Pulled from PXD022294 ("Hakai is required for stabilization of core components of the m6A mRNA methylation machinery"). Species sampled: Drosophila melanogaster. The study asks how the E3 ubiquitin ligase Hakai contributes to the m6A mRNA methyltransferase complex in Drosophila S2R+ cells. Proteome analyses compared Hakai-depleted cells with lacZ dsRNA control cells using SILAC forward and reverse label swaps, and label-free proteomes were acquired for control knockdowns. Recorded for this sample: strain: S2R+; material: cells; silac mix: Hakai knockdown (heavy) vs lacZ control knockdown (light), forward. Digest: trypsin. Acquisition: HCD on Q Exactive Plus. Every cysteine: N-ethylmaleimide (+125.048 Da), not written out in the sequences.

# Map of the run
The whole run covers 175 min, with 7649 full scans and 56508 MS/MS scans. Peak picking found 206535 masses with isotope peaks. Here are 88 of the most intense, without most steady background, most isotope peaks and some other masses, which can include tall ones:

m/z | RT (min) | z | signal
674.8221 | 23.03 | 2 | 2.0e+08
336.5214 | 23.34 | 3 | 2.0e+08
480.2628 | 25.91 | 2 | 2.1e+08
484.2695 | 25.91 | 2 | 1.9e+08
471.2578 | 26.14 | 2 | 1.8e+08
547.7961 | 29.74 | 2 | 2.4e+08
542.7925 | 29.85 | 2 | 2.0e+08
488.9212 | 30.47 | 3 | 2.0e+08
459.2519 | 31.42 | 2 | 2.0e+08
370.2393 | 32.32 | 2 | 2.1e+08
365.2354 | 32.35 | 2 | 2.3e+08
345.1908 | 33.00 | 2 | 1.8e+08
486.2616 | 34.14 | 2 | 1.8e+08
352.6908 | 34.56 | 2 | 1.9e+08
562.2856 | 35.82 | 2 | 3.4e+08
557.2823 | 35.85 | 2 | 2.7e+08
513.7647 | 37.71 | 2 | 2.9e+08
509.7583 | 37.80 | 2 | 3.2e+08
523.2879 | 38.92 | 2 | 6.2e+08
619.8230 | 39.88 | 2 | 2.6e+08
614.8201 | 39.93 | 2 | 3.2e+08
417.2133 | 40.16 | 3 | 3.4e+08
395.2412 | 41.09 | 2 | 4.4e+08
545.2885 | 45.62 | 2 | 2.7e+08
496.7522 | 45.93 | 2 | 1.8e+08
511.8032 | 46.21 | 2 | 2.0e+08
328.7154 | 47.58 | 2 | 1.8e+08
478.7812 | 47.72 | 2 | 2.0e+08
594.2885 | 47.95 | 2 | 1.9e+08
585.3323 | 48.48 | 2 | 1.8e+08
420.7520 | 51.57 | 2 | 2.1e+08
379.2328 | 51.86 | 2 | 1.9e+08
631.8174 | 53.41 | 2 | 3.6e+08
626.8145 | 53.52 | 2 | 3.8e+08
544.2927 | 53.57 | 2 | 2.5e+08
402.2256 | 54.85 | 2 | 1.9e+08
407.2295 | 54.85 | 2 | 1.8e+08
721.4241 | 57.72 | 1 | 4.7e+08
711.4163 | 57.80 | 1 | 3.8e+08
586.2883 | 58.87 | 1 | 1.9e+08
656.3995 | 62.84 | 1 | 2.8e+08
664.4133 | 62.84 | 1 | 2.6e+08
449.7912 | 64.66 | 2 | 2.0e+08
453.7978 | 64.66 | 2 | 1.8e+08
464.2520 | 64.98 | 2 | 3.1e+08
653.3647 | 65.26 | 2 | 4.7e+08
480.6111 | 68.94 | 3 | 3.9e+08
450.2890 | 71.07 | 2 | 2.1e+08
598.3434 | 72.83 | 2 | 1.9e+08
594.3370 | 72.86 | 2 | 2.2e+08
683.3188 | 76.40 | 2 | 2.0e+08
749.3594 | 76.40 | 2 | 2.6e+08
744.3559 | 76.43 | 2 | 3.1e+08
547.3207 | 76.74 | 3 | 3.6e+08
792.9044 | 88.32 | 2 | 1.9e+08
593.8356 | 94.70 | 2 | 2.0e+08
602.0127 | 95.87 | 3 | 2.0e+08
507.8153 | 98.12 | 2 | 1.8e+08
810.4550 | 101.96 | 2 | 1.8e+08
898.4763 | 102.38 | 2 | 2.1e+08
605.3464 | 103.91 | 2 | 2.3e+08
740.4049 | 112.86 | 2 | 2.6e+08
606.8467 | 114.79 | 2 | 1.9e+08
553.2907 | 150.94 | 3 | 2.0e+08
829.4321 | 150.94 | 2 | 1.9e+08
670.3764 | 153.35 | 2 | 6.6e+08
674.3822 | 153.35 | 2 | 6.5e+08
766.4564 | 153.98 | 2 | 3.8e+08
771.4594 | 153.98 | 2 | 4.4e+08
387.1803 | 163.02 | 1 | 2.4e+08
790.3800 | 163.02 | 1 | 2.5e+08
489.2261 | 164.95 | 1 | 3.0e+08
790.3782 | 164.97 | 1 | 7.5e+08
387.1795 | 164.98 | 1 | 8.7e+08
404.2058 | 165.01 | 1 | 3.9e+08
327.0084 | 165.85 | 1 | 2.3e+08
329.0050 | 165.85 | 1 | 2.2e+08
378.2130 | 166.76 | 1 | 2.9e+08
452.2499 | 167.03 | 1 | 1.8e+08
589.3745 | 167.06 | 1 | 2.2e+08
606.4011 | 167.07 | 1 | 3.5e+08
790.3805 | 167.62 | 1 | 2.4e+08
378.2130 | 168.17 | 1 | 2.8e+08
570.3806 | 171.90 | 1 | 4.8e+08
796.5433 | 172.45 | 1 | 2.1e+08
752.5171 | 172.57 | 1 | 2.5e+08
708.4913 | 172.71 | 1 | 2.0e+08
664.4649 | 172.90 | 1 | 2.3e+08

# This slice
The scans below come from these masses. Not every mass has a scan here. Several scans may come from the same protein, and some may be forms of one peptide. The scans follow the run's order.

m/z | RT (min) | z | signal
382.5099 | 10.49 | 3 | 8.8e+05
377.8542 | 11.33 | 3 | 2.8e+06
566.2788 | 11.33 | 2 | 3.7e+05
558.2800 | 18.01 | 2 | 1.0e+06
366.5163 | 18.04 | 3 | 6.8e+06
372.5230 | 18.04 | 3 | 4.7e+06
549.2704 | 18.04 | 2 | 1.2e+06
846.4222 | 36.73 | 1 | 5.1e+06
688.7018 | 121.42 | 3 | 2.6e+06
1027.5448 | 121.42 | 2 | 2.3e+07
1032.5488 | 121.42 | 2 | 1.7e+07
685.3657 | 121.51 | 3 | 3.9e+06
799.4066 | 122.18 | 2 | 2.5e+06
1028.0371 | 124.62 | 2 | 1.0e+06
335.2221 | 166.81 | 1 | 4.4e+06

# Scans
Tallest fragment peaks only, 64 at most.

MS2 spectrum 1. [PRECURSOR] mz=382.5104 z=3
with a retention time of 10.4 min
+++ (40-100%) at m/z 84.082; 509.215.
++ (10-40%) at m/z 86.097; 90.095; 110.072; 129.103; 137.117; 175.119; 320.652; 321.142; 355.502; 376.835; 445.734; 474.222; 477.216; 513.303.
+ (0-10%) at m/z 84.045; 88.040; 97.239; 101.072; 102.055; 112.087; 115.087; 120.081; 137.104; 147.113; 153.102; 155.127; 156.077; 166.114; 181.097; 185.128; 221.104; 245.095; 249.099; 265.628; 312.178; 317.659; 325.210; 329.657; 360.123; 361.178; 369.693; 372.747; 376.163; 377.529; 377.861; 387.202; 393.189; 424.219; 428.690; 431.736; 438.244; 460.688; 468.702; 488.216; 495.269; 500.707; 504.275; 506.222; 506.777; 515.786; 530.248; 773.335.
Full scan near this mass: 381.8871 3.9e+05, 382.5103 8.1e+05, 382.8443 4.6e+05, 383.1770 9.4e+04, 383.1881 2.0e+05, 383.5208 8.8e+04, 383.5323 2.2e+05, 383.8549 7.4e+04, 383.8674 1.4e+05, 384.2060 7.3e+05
Rank 1: KPM(ox)DQHW(diox)R - high, 90%
Protein: Succinate dehydrogenase [ubiquinone] flavoprotein subunit, mitochondrial (SdhA, Q94523)
Ion assignments:
y1 +R	175.119
y2 +W(diox)	393.189
y3 +H	530.248
y3 2+	265.628
y4 2+ +Q	329.657
y5 +D	773.335
y6 2+ +M(ox)	460.688
y7 2+ +P	509.215
b4	488.216
y2-NH3	376.163
y4-NH3 2+	321.142
y6-CH4SO 2+	428.690
y7-CH4SO 2+	477.216
y7-NH3 2+	500.707
b4-CH4SO	424.219
p-CH4SO 3+	361.178
p-NH3 3+	376.835
PM(ox)D internal	360.123
imm Q-NH3	84.045
imm K-NH3	84.082
imm D	88.040
imm Q	101.072
imm H	110.072
imm R-NH3	112.087

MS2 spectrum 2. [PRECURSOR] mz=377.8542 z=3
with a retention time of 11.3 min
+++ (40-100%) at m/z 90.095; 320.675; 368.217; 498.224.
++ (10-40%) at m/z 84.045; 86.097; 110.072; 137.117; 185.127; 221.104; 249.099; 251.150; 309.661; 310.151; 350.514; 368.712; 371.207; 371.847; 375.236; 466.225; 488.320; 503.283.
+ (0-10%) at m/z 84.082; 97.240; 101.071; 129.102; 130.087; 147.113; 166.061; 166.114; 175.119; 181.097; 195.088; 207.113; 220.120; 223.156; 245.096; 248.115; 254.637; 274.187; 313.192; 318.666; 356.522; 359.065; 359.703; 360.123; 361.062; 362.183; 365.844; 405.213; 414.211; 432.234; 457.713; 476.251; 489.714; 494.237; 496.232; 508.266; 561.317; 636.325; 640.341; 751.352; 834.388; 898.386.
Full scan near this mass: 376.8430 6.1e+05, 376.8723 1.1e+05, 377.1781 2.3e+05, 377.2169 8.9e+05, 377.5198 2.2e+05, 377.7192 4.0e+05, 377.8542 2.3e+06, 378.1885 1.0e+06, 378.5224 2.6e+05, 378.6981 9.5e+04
Rank 1: K(+8)PM(ox)DQHWR(+10) - very high, 99%
Protein: Succinate dehydrogenase [ubiquinone] flavoprotein subunit, mitochondrial (SdhA, Q94523)
Ion assignments:
y1 +R(+10)	185.127
y2 +W	371.207
y3 +H	508.266
y3 2+	254.637
y4 +Q	636.325
y4 2+	318.666
y5 +D	751.352
y6 +M(ox)	898.386
y7 2+ +P	498.224
b4	496.232
y4-NH3 2+	310.151
y6-CH4SO	834.388
y7-CH4SO 2+	466.225
y7-NH3 2+	489.714
b4-CH4SO	432.234
p-CH4SO 3+	356.522
p-H2O 3+	371.847
PM(ox)D internal	360.123
imm Q-NH3	84.045
imm Q	101.071
imm H	110.072

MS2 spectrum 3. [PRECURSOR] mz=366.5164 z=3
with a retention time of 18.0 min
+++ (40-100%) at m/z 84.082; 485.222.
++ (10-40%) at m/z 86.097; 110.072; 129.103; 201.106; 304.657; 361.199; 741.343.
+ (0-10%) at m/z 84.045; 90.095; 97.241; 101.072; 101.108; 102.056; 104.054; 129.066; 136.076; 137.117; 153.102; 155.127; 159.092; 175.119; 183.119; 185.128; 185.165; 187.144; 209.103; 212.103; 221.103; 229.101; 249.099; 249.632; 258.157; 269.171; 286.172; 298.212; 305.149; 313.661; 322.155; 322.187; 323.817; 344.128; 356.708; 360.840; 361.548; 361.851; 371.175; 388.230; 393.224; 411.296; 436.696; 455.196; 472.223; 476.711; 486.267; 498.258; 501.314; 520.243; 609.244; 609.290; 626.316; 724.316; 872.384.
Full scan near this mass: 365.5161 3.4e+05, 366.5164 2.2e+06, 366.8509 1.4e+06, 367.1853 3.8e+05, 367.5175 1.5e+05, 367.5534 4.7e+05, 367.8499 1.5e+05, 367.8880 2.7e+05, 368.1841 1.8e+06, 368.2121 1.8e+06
Relative to scan 1, the neutral mass is about 47.98 Da lighter. Recurring here: scan 1's y1. Shifted by that mass, divided by the ion's charge: scan 1's y6 2+ to 436.696, y7 2+ to 485.222.
Rank 1: KPMDQHWR - very high, 99%
Protein: Succinate dehydrogenase [ubiquinone] flavoprotein subunit, mitochondrial (SdhA, Q94523)
Ion assignments:
y1 +R	175.119
y2 +W	361.199
y3 +H	498.258
y3 2+	249.632
y4 +Q	626.316
y4 2+	313.661
y5 +D	741.343
y5 2+	371.175
y6 +M	872.384
y6 2+	436.696
y7 2+ +P	485.222
y7 3+	323.817
b4	472.223
y4-NH3	609.290
y4-NH3 2+	305.149
y5-NH3	724.316
y7-NH3 2+	476.711
b4-NH3	455.196
a1	101.108
p-NH3 3+	360.840
PMD internal	344.128
PMDQH internal	609.244
imm Q-NH3	84.045
imm K-NH3	84.082
imm Q	101.072
imm M	104.054
imm H	110.072
imm W	159.092

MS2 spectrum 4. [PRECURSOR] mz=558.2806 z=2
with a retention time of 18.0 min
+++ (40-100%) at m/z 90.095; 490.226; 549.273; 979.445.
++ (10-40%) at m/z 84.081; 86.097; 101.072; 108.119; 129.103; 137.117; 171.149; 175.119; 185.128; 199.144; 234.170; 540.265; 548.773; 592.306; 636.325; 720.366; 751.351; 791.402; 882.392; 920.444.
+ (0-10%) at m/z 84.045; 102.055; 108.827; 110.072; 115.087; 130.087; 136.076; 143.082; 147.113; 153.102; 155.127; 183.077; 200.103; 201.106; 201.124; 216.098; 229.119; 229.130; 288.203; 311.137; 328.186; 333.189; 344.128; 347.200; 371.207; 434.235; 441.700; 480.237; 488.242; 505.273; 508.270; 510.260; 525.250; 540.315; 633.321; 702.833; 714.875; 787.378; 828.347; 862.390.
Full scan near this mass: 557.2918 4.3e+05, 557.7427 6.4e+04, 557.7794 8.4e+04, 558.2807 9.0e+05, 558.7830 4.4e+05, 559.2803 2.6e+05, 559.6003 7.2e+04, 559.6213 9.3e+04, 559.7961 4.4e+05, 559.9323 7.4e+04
Against scan 2, the neutral mass is about 15.99 Da lighter. The peaks in common include that scan's y1, y2, y3, y4 and y5. Moved by the same mass, divided by the ion's charge: that scan's b4 to 480.237, y6 to 882.392, y7 2+ to 490.226.
Rank 1: K(+8)PMDQHWR(+10) - very high, 99%
Protein: Succinate dehydrogenase [ubiquinone] flavoprotein subunit, mitochondrial (SdhA, Q94523)
Ion assignments:
y1 +R(+10)	185.128
y2 +W	371.207
y3 +H	508.270
y4 +Q	636.325
y5 +D	751.351
y6 +M	882.392
y6 2+	441.700
y7 +P	979.445
y7 2+	490.226
b2 +K(+8)P	234.170
b4 +MD	480.237
b3-H2O	347.200
p-H2O 2+	549.273
PMD internal	344.128
imm Q-NH3	84.045
imm Q	101.072
imm H	110.072

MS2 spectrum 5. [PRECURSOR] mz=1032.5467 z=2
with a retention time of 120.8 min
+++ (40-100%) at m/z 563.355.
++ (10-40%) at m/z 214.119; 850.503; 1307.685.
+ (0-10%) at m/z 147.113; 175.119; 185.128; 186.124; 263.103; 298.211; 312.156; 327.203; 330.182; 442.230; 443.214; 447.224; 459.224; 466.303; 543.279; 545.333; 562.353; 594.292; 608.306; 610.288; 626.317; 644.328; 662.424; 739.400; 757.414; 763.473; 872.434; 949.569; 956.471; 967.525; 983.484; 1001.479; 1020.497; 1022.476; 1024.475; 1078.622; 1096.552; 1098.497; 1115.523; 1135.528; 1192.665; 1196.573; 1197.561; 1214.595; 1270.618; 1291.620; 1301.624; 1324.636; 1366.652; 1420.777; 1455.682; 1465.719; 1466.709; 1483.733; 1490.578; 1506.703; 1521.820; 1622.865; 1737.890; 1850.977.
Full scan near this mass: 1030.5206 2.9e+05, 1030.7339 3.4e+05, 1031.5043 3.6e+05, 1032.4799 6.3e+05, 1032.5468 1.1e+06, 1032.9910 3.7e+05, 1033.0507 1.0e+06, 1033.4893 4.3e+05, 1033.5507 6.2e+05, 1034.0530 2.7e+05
Rank 1: NVIDTTLDNEVSTVPPAIR(+10) - very high, 99%
Protein: Succinate dehydrogenase [ubiquinone] flavoprotein subunit, mitochondrial (SdhA, Q94523)
Ion assignments:
y1 +R(+10)	185.128
y2 +I	298.211
y4 +PA	466.303
y5 +P	563.355
y6 +V	662.424
y7 +T	763.473
y8 +S	850.503
y9 +V	949.569
y10 +E	1078.622
y11 +N	1192.665
y12 +D	1307.685
y13 +L	1420.777
y14 +T	1521.820
y15 +T	1622.865
y16 +D	1737.890
y17 +I	1850.977
b2 +NV	214.119
b3 +I	327.203
b4 +D	442.230
b5 +T	543.279
b6 +T	644.328
b7 +L	757.414
b8 +D	872.434
b10 +NE	1115.523
b11 +V	1214.595
b12 +S	1301.624
b6-H2O	626.317
b7-H2O	739.400
b10-NH3	1098.497
b11-H2O	1196.573
b11-NH3	1197.561
b14-H2O	1483.733
a2	186.124

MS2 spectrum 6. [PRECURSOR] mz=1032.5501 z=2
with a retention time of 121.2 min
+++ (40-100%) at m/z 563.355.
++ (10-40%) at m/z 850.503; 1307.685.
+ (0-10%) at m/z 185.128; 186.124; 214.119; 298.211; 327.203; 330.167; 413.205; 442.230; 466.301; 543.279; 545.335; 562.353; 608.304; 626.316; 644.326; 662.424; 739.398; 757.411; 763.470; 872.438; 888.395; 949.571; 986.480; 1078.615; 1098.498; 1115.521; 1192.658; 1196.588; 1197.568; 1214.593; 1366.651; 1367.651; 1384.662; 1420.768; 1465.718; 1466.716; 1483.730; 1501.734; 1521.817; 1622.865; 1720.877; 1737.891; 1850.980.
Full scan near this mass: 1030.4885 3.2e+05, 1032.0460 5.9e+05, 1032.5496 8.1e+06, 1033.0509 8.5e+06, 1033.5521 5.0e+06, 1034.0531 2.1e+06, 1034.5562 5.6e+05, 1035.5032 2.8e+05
The same precursor as scan 5 and at about the same time. Recurring here: that scan's y10, y11, y12, y13, y14, y15, y16 and y17.
Rank 1: NVIDTTLDNEVSTVPPAIR(+10) - very high, 99%
Protein: Succinate dehydrogenase [ubiquinone] flavoprotein subunit, mitochondrial (SdhA, Q94523)
Ion assignments:
y1 +R(+10)	185.128
y2 +I	298.211
y4 +PA	466.301
y5 +P	563.355
y6 +V	662.424
y7 +T	763.470
y8 +S	850.503
y9 +V	949.571
y10 +E	1078.615
y11 +N	1192.658
y12 +D	1307.685
y13 +L	1420.768
y14 +T	1521.817
y15 +T	1622.865
y16 +D	1737.891
y17 +I	1850.980
b2 +NV	214.119
b3 +I	327.203
b4 +D	442.230
b5 +T	543.279
b6 +T	644.326
b7 +L	757.411
b8 +D	872.438
b9 +N	986.480
b10 +E	1115.521
b11 +V	1214.593
b14 +STV	1501.734
y16-NH3	1720.877
b6-H2O	626.316
b7-H2O	739.398
b10-NH3	1098.498
b11-H2O	1196.588
b11-NH3	1197.568
b13-H2O	1384.662
b14-H2O	1483.730
a2	186.124
IDT internal	330.167

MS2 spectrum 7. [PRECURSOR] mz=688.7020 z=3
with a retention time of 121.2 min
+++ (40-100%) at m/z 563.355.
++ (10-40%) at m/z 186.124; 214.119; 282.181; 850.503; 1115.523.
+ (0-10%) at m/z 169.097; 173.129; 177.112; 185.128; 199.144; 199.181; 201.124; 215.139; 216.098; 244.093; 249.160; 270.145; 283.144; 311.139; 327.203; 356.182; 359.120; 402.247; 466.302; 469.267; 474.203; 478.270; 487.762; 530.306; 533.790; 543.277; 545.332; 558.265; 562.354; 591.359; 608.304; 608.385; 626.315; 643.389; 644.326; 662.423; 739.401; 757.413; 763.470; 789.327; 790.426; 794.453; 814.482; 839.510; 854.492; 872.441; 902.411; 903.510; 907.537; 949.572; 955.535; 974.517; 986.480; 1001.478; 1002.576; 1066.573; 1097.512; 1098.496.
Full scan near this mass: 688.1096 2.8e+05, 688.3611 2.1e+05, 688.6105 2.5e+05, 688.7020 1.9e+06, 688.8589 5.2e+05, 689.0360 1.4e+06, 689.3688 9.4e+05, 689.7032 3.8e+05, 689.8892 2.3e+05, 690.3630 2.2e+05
Same neutral mass as scan 6, at another charge and at about the same time. Shared peaks include that scan's b10, y1, y4, y5, y6, y7, y8 and y9.
Rank 1: NVIDTTLDNEVSTVPPAIR(+10) - very high, 99%
Protein: Succinate dehydrogenase [ubiquinone] flavoprotein subunit, mitochondrial (SdhA, Q94523)
Ion assignments:
y1 +R(+10)	185.128
y4 +PAI	466.302
y5 +P	563.355
y5 2+	282.181
y6 +V	662.423
y7 +T	763.470
y8 +S	850.503
y9 +V	949.572
b2 +NV	214.119
b3 +I	327.203
b5 +DT	543.277
b6 +T	644.326
b7 +L	757.413
b8 +D	872.441
b9 +N	986.480
b10 +E	1115.523
b6-H2O	626.315
b7-H2O	739.401
b10-H2O	1097.512
b10-NH3	1098.496
a2	186.124
PA internal	169.097
TV-CO internal	173.129
TV internal	201.124
TL internal	215.139
NE-CO internal	216.098
NE internal	244.093
DNE internal	359.120

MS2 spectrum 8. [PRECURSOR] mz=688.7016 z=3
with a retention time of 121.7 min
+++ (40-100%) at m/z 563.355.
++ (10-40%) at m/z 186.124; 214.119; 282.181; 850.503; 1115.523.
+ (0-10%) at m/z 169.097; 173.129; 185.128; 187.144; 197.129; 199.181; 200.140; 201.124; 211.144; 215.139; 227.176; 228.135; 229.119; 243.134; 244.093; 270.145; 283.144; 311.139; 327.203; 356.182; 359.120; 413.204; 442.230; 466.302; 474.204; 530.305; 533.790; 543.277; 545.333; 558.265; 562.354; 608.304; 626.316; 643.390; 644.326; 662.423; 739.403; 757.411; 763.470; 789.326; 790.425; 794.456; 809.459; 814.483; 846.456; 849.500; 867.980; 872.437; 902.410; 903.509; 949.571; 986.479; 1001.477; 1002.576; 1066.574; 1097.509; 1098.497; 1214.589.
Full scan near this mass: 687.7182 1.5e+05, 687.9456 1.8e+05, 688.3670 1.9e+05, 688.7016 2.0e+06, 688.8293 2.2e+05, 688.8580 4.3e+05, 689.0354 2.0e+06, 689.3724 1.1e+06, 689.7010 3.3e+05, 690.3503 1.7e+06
Same precursor as scan 7 and at about the same time. Recurring here: that scan's y1, y4, y5, y5 2+, y6, y7, y8 and y9.
Rank 1: NVIDTTLDNEVSTVPPAIR(+10) - very high, 99%
Protein: Succinate dehydrogenase [ubiquinone] flavoprotein subunit, mitochondrial (SdhA, Q94523)
Ion assignments:
y1 +R(+10)	185.128
y4 +PAI	466.302
y5 +P	563.355
y5 2+	282.181
y6 +V	662.423
y7 +T	763.470
y8 +S	850.503
y9 +V	949.571
b2 +NV	214.119
b3 +I	327.203
b4 +D	442.230
b5 +T	543.277
b6 +T	644.326
b7 +L	757.411
b8 +D	872.437
b9 +N	986.479
b10 +E	1115.523
b11 +V	1214.589
b6-H2O	626.316
b7-H2O	739.403
b10-H2O	1097.509
b10-NH3	1098.497
a2	186.124
PA internal	169.097
TV-CO internal	173.129
TL-CO internal	187.144
VP internal	197.129
TV internal	201.124
TL internal	215.139
ID internal	229.119
NE internal	244.093
DNE internal	359.120

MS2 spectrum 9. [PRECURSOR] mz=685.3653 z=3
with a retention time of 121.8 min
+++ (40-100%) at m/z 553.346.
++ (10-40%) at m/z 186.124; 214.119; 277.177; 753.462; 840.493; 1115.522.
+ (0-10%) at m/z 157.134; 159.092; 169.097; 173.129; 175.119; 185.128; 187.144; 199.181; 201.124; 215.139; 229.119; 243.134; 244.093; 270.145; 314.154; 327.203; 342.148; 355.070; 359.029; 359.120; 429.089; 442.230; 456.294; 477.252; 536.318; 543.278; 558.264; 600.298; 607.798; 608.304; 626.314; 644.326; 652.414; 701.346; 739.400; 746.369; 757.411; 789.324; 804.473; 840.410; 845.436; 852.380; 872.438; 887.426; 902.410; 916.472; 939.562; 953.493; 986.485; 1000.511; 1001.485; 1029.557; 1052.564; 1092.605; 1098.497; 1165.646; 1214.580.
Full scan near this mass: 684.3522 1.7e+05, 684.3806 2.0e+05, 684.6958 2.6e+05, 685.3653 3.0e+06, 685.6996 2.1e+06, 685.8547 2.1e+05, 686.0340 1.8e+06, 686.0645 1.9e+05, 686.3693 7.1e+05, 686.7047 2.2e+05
Relative to scan 5, the neutral mass is about 10.00 Da lighter. The peaks in common include that scan's b3, b4, b5, b6, b7, b8, b10 and b11. Shifted by that mass: that scan's y1 to 175.119, y4 to 456.294, y5 to 553.346, y6 to 652.414, y7 to 753.462.
Rank 1: NVIDTTLDNEVSTVPPAIR - very high, 99%
Protein: Succinate dehydrogenase [ubiquinone] flavoprotein subunit, mitochondrial (SdhA, Q94523)
Ion assignments:
y1 +R	175.119
y4 +PAI	456.294
y5 +P	553.346
y5 2+	277.177
y6 +V	652.414
y7 +T	753.462
y8 +S	840.493
y9 +V	939.562
b2 +NV	214.119
b3 +I	327.203
b4 +D	442.230
b5 +T	543.278
b6 +T	644.326
b7 +L	757.411
b8 +D	872.438
b9 +N	986.485
b10 +E	1115.522
b11 +V	1214.580
y5-NH3	536.318
b6-H2O	626.314
b7-H2O	739.400
b10-NH3	1098.497
a2	186.124
AI-CO internal	157.134
PA internal	169.097
TV-CO internal	173.129
AI internal	185.128
TL-CO internal	187.144
TV internal	201.124
TL internal	215.139
ID internal	229.119
NE internal	244.093
DNE internal	359.120

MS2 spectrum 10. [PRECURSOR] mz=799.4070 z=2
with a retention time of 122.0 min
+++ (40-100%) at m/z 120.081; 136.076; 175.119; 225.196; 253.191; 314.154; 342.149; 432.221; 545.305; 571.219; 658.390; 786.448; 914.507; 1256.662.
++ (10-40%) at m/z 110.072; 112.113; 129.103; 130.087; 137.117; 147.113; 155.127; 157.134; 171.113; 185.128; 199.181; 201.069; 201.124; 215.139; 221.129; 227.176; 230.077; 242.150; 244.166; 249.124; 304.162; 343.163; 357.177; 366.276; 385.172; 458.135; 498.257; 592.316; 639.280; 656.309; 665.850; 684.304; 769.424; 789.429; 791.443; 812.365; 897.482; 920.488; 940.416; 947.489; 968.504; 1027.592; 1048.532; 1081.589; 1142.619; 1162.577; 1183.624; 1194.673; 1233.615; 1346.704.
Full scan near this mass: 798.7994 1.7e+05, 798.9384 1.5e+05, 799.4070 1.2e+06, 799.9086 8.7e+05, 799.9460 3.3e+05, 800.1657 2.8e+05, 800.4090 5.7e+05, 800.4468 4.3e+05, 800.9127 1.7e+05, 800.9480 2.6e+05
Rank 1: LCNDLQQLIQER - very high, 99%
Protein: Syndapin, isoform C (Synd, A0A0B4KH28)
Ion assignments:
y1 +R	175.119
y2 +E	304.162
y3 +Q	432.221
y4 +I	545.305
y5 +L	658.390
y6 +Q	786.448
y7 +Q	914.507
y8 +L	1027.592
y9 +D	1142.619
y10 +N	1256.662
b2 +LC	342.149
b4 +ND	571.219
b5 +L	684.304
b6 +Q	812.365
b7 +Q	940.416
y6-NH3	769.424
y7-NH3	897.482
a2	314.154
a5	656.309
LI-CO internal	199.181
LI internal	227.176
ND internal	230.077
LQ internal	242.150
NDL internal	343.163
DLQ internal	357.177
CND internal	458.135

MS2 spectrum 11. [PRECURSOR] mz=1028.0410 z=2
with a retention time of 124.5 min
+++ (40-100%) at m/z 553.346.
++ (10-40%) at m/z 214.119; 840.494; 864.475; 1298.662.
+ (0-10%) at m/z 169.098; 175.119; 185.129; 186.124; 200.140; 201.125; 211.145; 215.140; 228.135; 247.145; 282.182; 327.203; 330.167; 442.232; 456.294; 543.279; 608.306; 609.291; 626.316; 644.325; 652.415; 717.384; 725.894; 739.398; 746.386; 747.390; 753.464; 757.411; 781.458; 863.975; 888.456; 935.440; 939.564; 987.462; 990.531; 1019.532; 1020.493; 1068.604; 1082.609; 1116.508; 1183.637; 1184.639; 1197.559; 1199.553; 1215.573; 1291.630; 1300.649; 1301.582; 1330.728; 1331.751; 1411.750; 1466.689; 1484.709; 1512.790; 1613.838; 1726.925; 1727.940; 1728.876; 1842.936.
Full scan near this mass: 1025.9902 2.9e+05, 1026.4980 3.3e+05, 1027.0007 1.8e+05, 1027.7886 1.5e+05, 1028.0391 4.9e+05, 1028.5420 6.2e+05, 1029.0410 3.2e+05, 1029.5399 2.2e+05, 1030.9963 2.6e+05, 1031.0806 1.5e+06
Against scan 9, this peptide measures about 0.99 Da heavier. Shared peaks include that scan's b7, y1, y4, y5, y6, y7, y8 and y9. Moved by the same mass: that scan's b9 to 987.462, b10 to 1116.508, b11 to 1215.573.
Rank 1: NVIDTTLDN(deam)EVSTVPPAIR - very high, 99%
Protein: Succinate dehydrogenase [ubiquinone] flavoprotein subunit, mitochondrial (SdhA, Q94523)
Ion assignments:
y1 +R	175.119
y4 +PAI	456.294
y5 +P	553.346
y6 +V	652.415
y7 +T	753.464
y8 +S	840.494
y9 +V	939.564
y10 +E	1068.604
y11 +N(deam)	1183.637
y12 +D	1298.662
y13 +L	1411.750
y14 +T	1512.790
y15 +T	1613.838
y16 +D	1728.876
b2 +NV	214.119
b3 +I	327.203
b4 +D	442.232
b5 +T	543.279
b6 +T	644.325
b7 +L	757.411
b9 +DN(deam)	987.462
b10 +E	1116.508
b11 +V	1215.573
b6-H2O	626.316
b7-H2O	739.398
b11-H2O	1197.559
b14-H2O	1484.709
a2	186.124
PA internal	169.098
AI internal	185.129
TV internal	201.125
TL internal	215.140
PAI internal	282.182
IDT internal	330.167
y11 isotope	1184.639

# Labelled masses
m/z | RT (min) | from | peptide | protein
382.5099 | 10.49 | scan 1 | KPM(ox)DQHW(diox)R | SdhA
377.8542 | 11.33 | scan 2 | K(+8)PM(ox)DQHWR(+10) | SdhA
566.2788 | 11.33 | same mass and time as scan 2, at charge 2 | K(+8)PM(ox)DQHWR(+10) | SdhA
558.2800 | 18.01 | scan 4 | K(+8)PMDQHWR(+10) | SdhA
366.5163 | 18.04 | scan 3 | KPMDQHWR | SdhA
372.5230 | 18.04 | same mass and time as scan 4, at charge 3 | K(+8)PMDQHWR(+10) | SdhA
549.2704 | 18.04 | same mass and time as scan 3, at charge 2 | KPMDQHWR | SdhA
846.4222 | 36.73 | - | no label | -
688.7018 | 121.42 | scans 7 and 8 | NVIDTTLDNEVSTVPPAIR(+10) | SdhA
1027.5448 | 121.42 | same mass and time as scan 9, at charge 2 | NVIDTTLDNEVSTVPPAIR | SdhA
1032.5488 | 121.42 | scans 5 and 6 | NVIDTTLDNEVSTVPPAIR(+10) | SdhA
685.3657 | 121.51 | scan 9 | NVIDTTLDNEVSTVPPAIR | SdhA
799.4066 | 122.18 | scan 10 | LCNDLQQLIQER | Synd
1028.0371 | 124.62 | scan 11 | NVIDTTLDN(deam)EVSTVPPAIR | SdhA
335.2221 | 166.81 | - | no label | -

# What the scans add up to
- Scans 1, 2, 3, 4, 5, 6, 7, 8, 9 and 11: 2 peptides of Succinate dehydrogenase [ubiquinone] flavoprotein subunit, mitochondrial (SdhA, Q94523). These scans cover residues 614-621 and 641-659 of its 661 residues.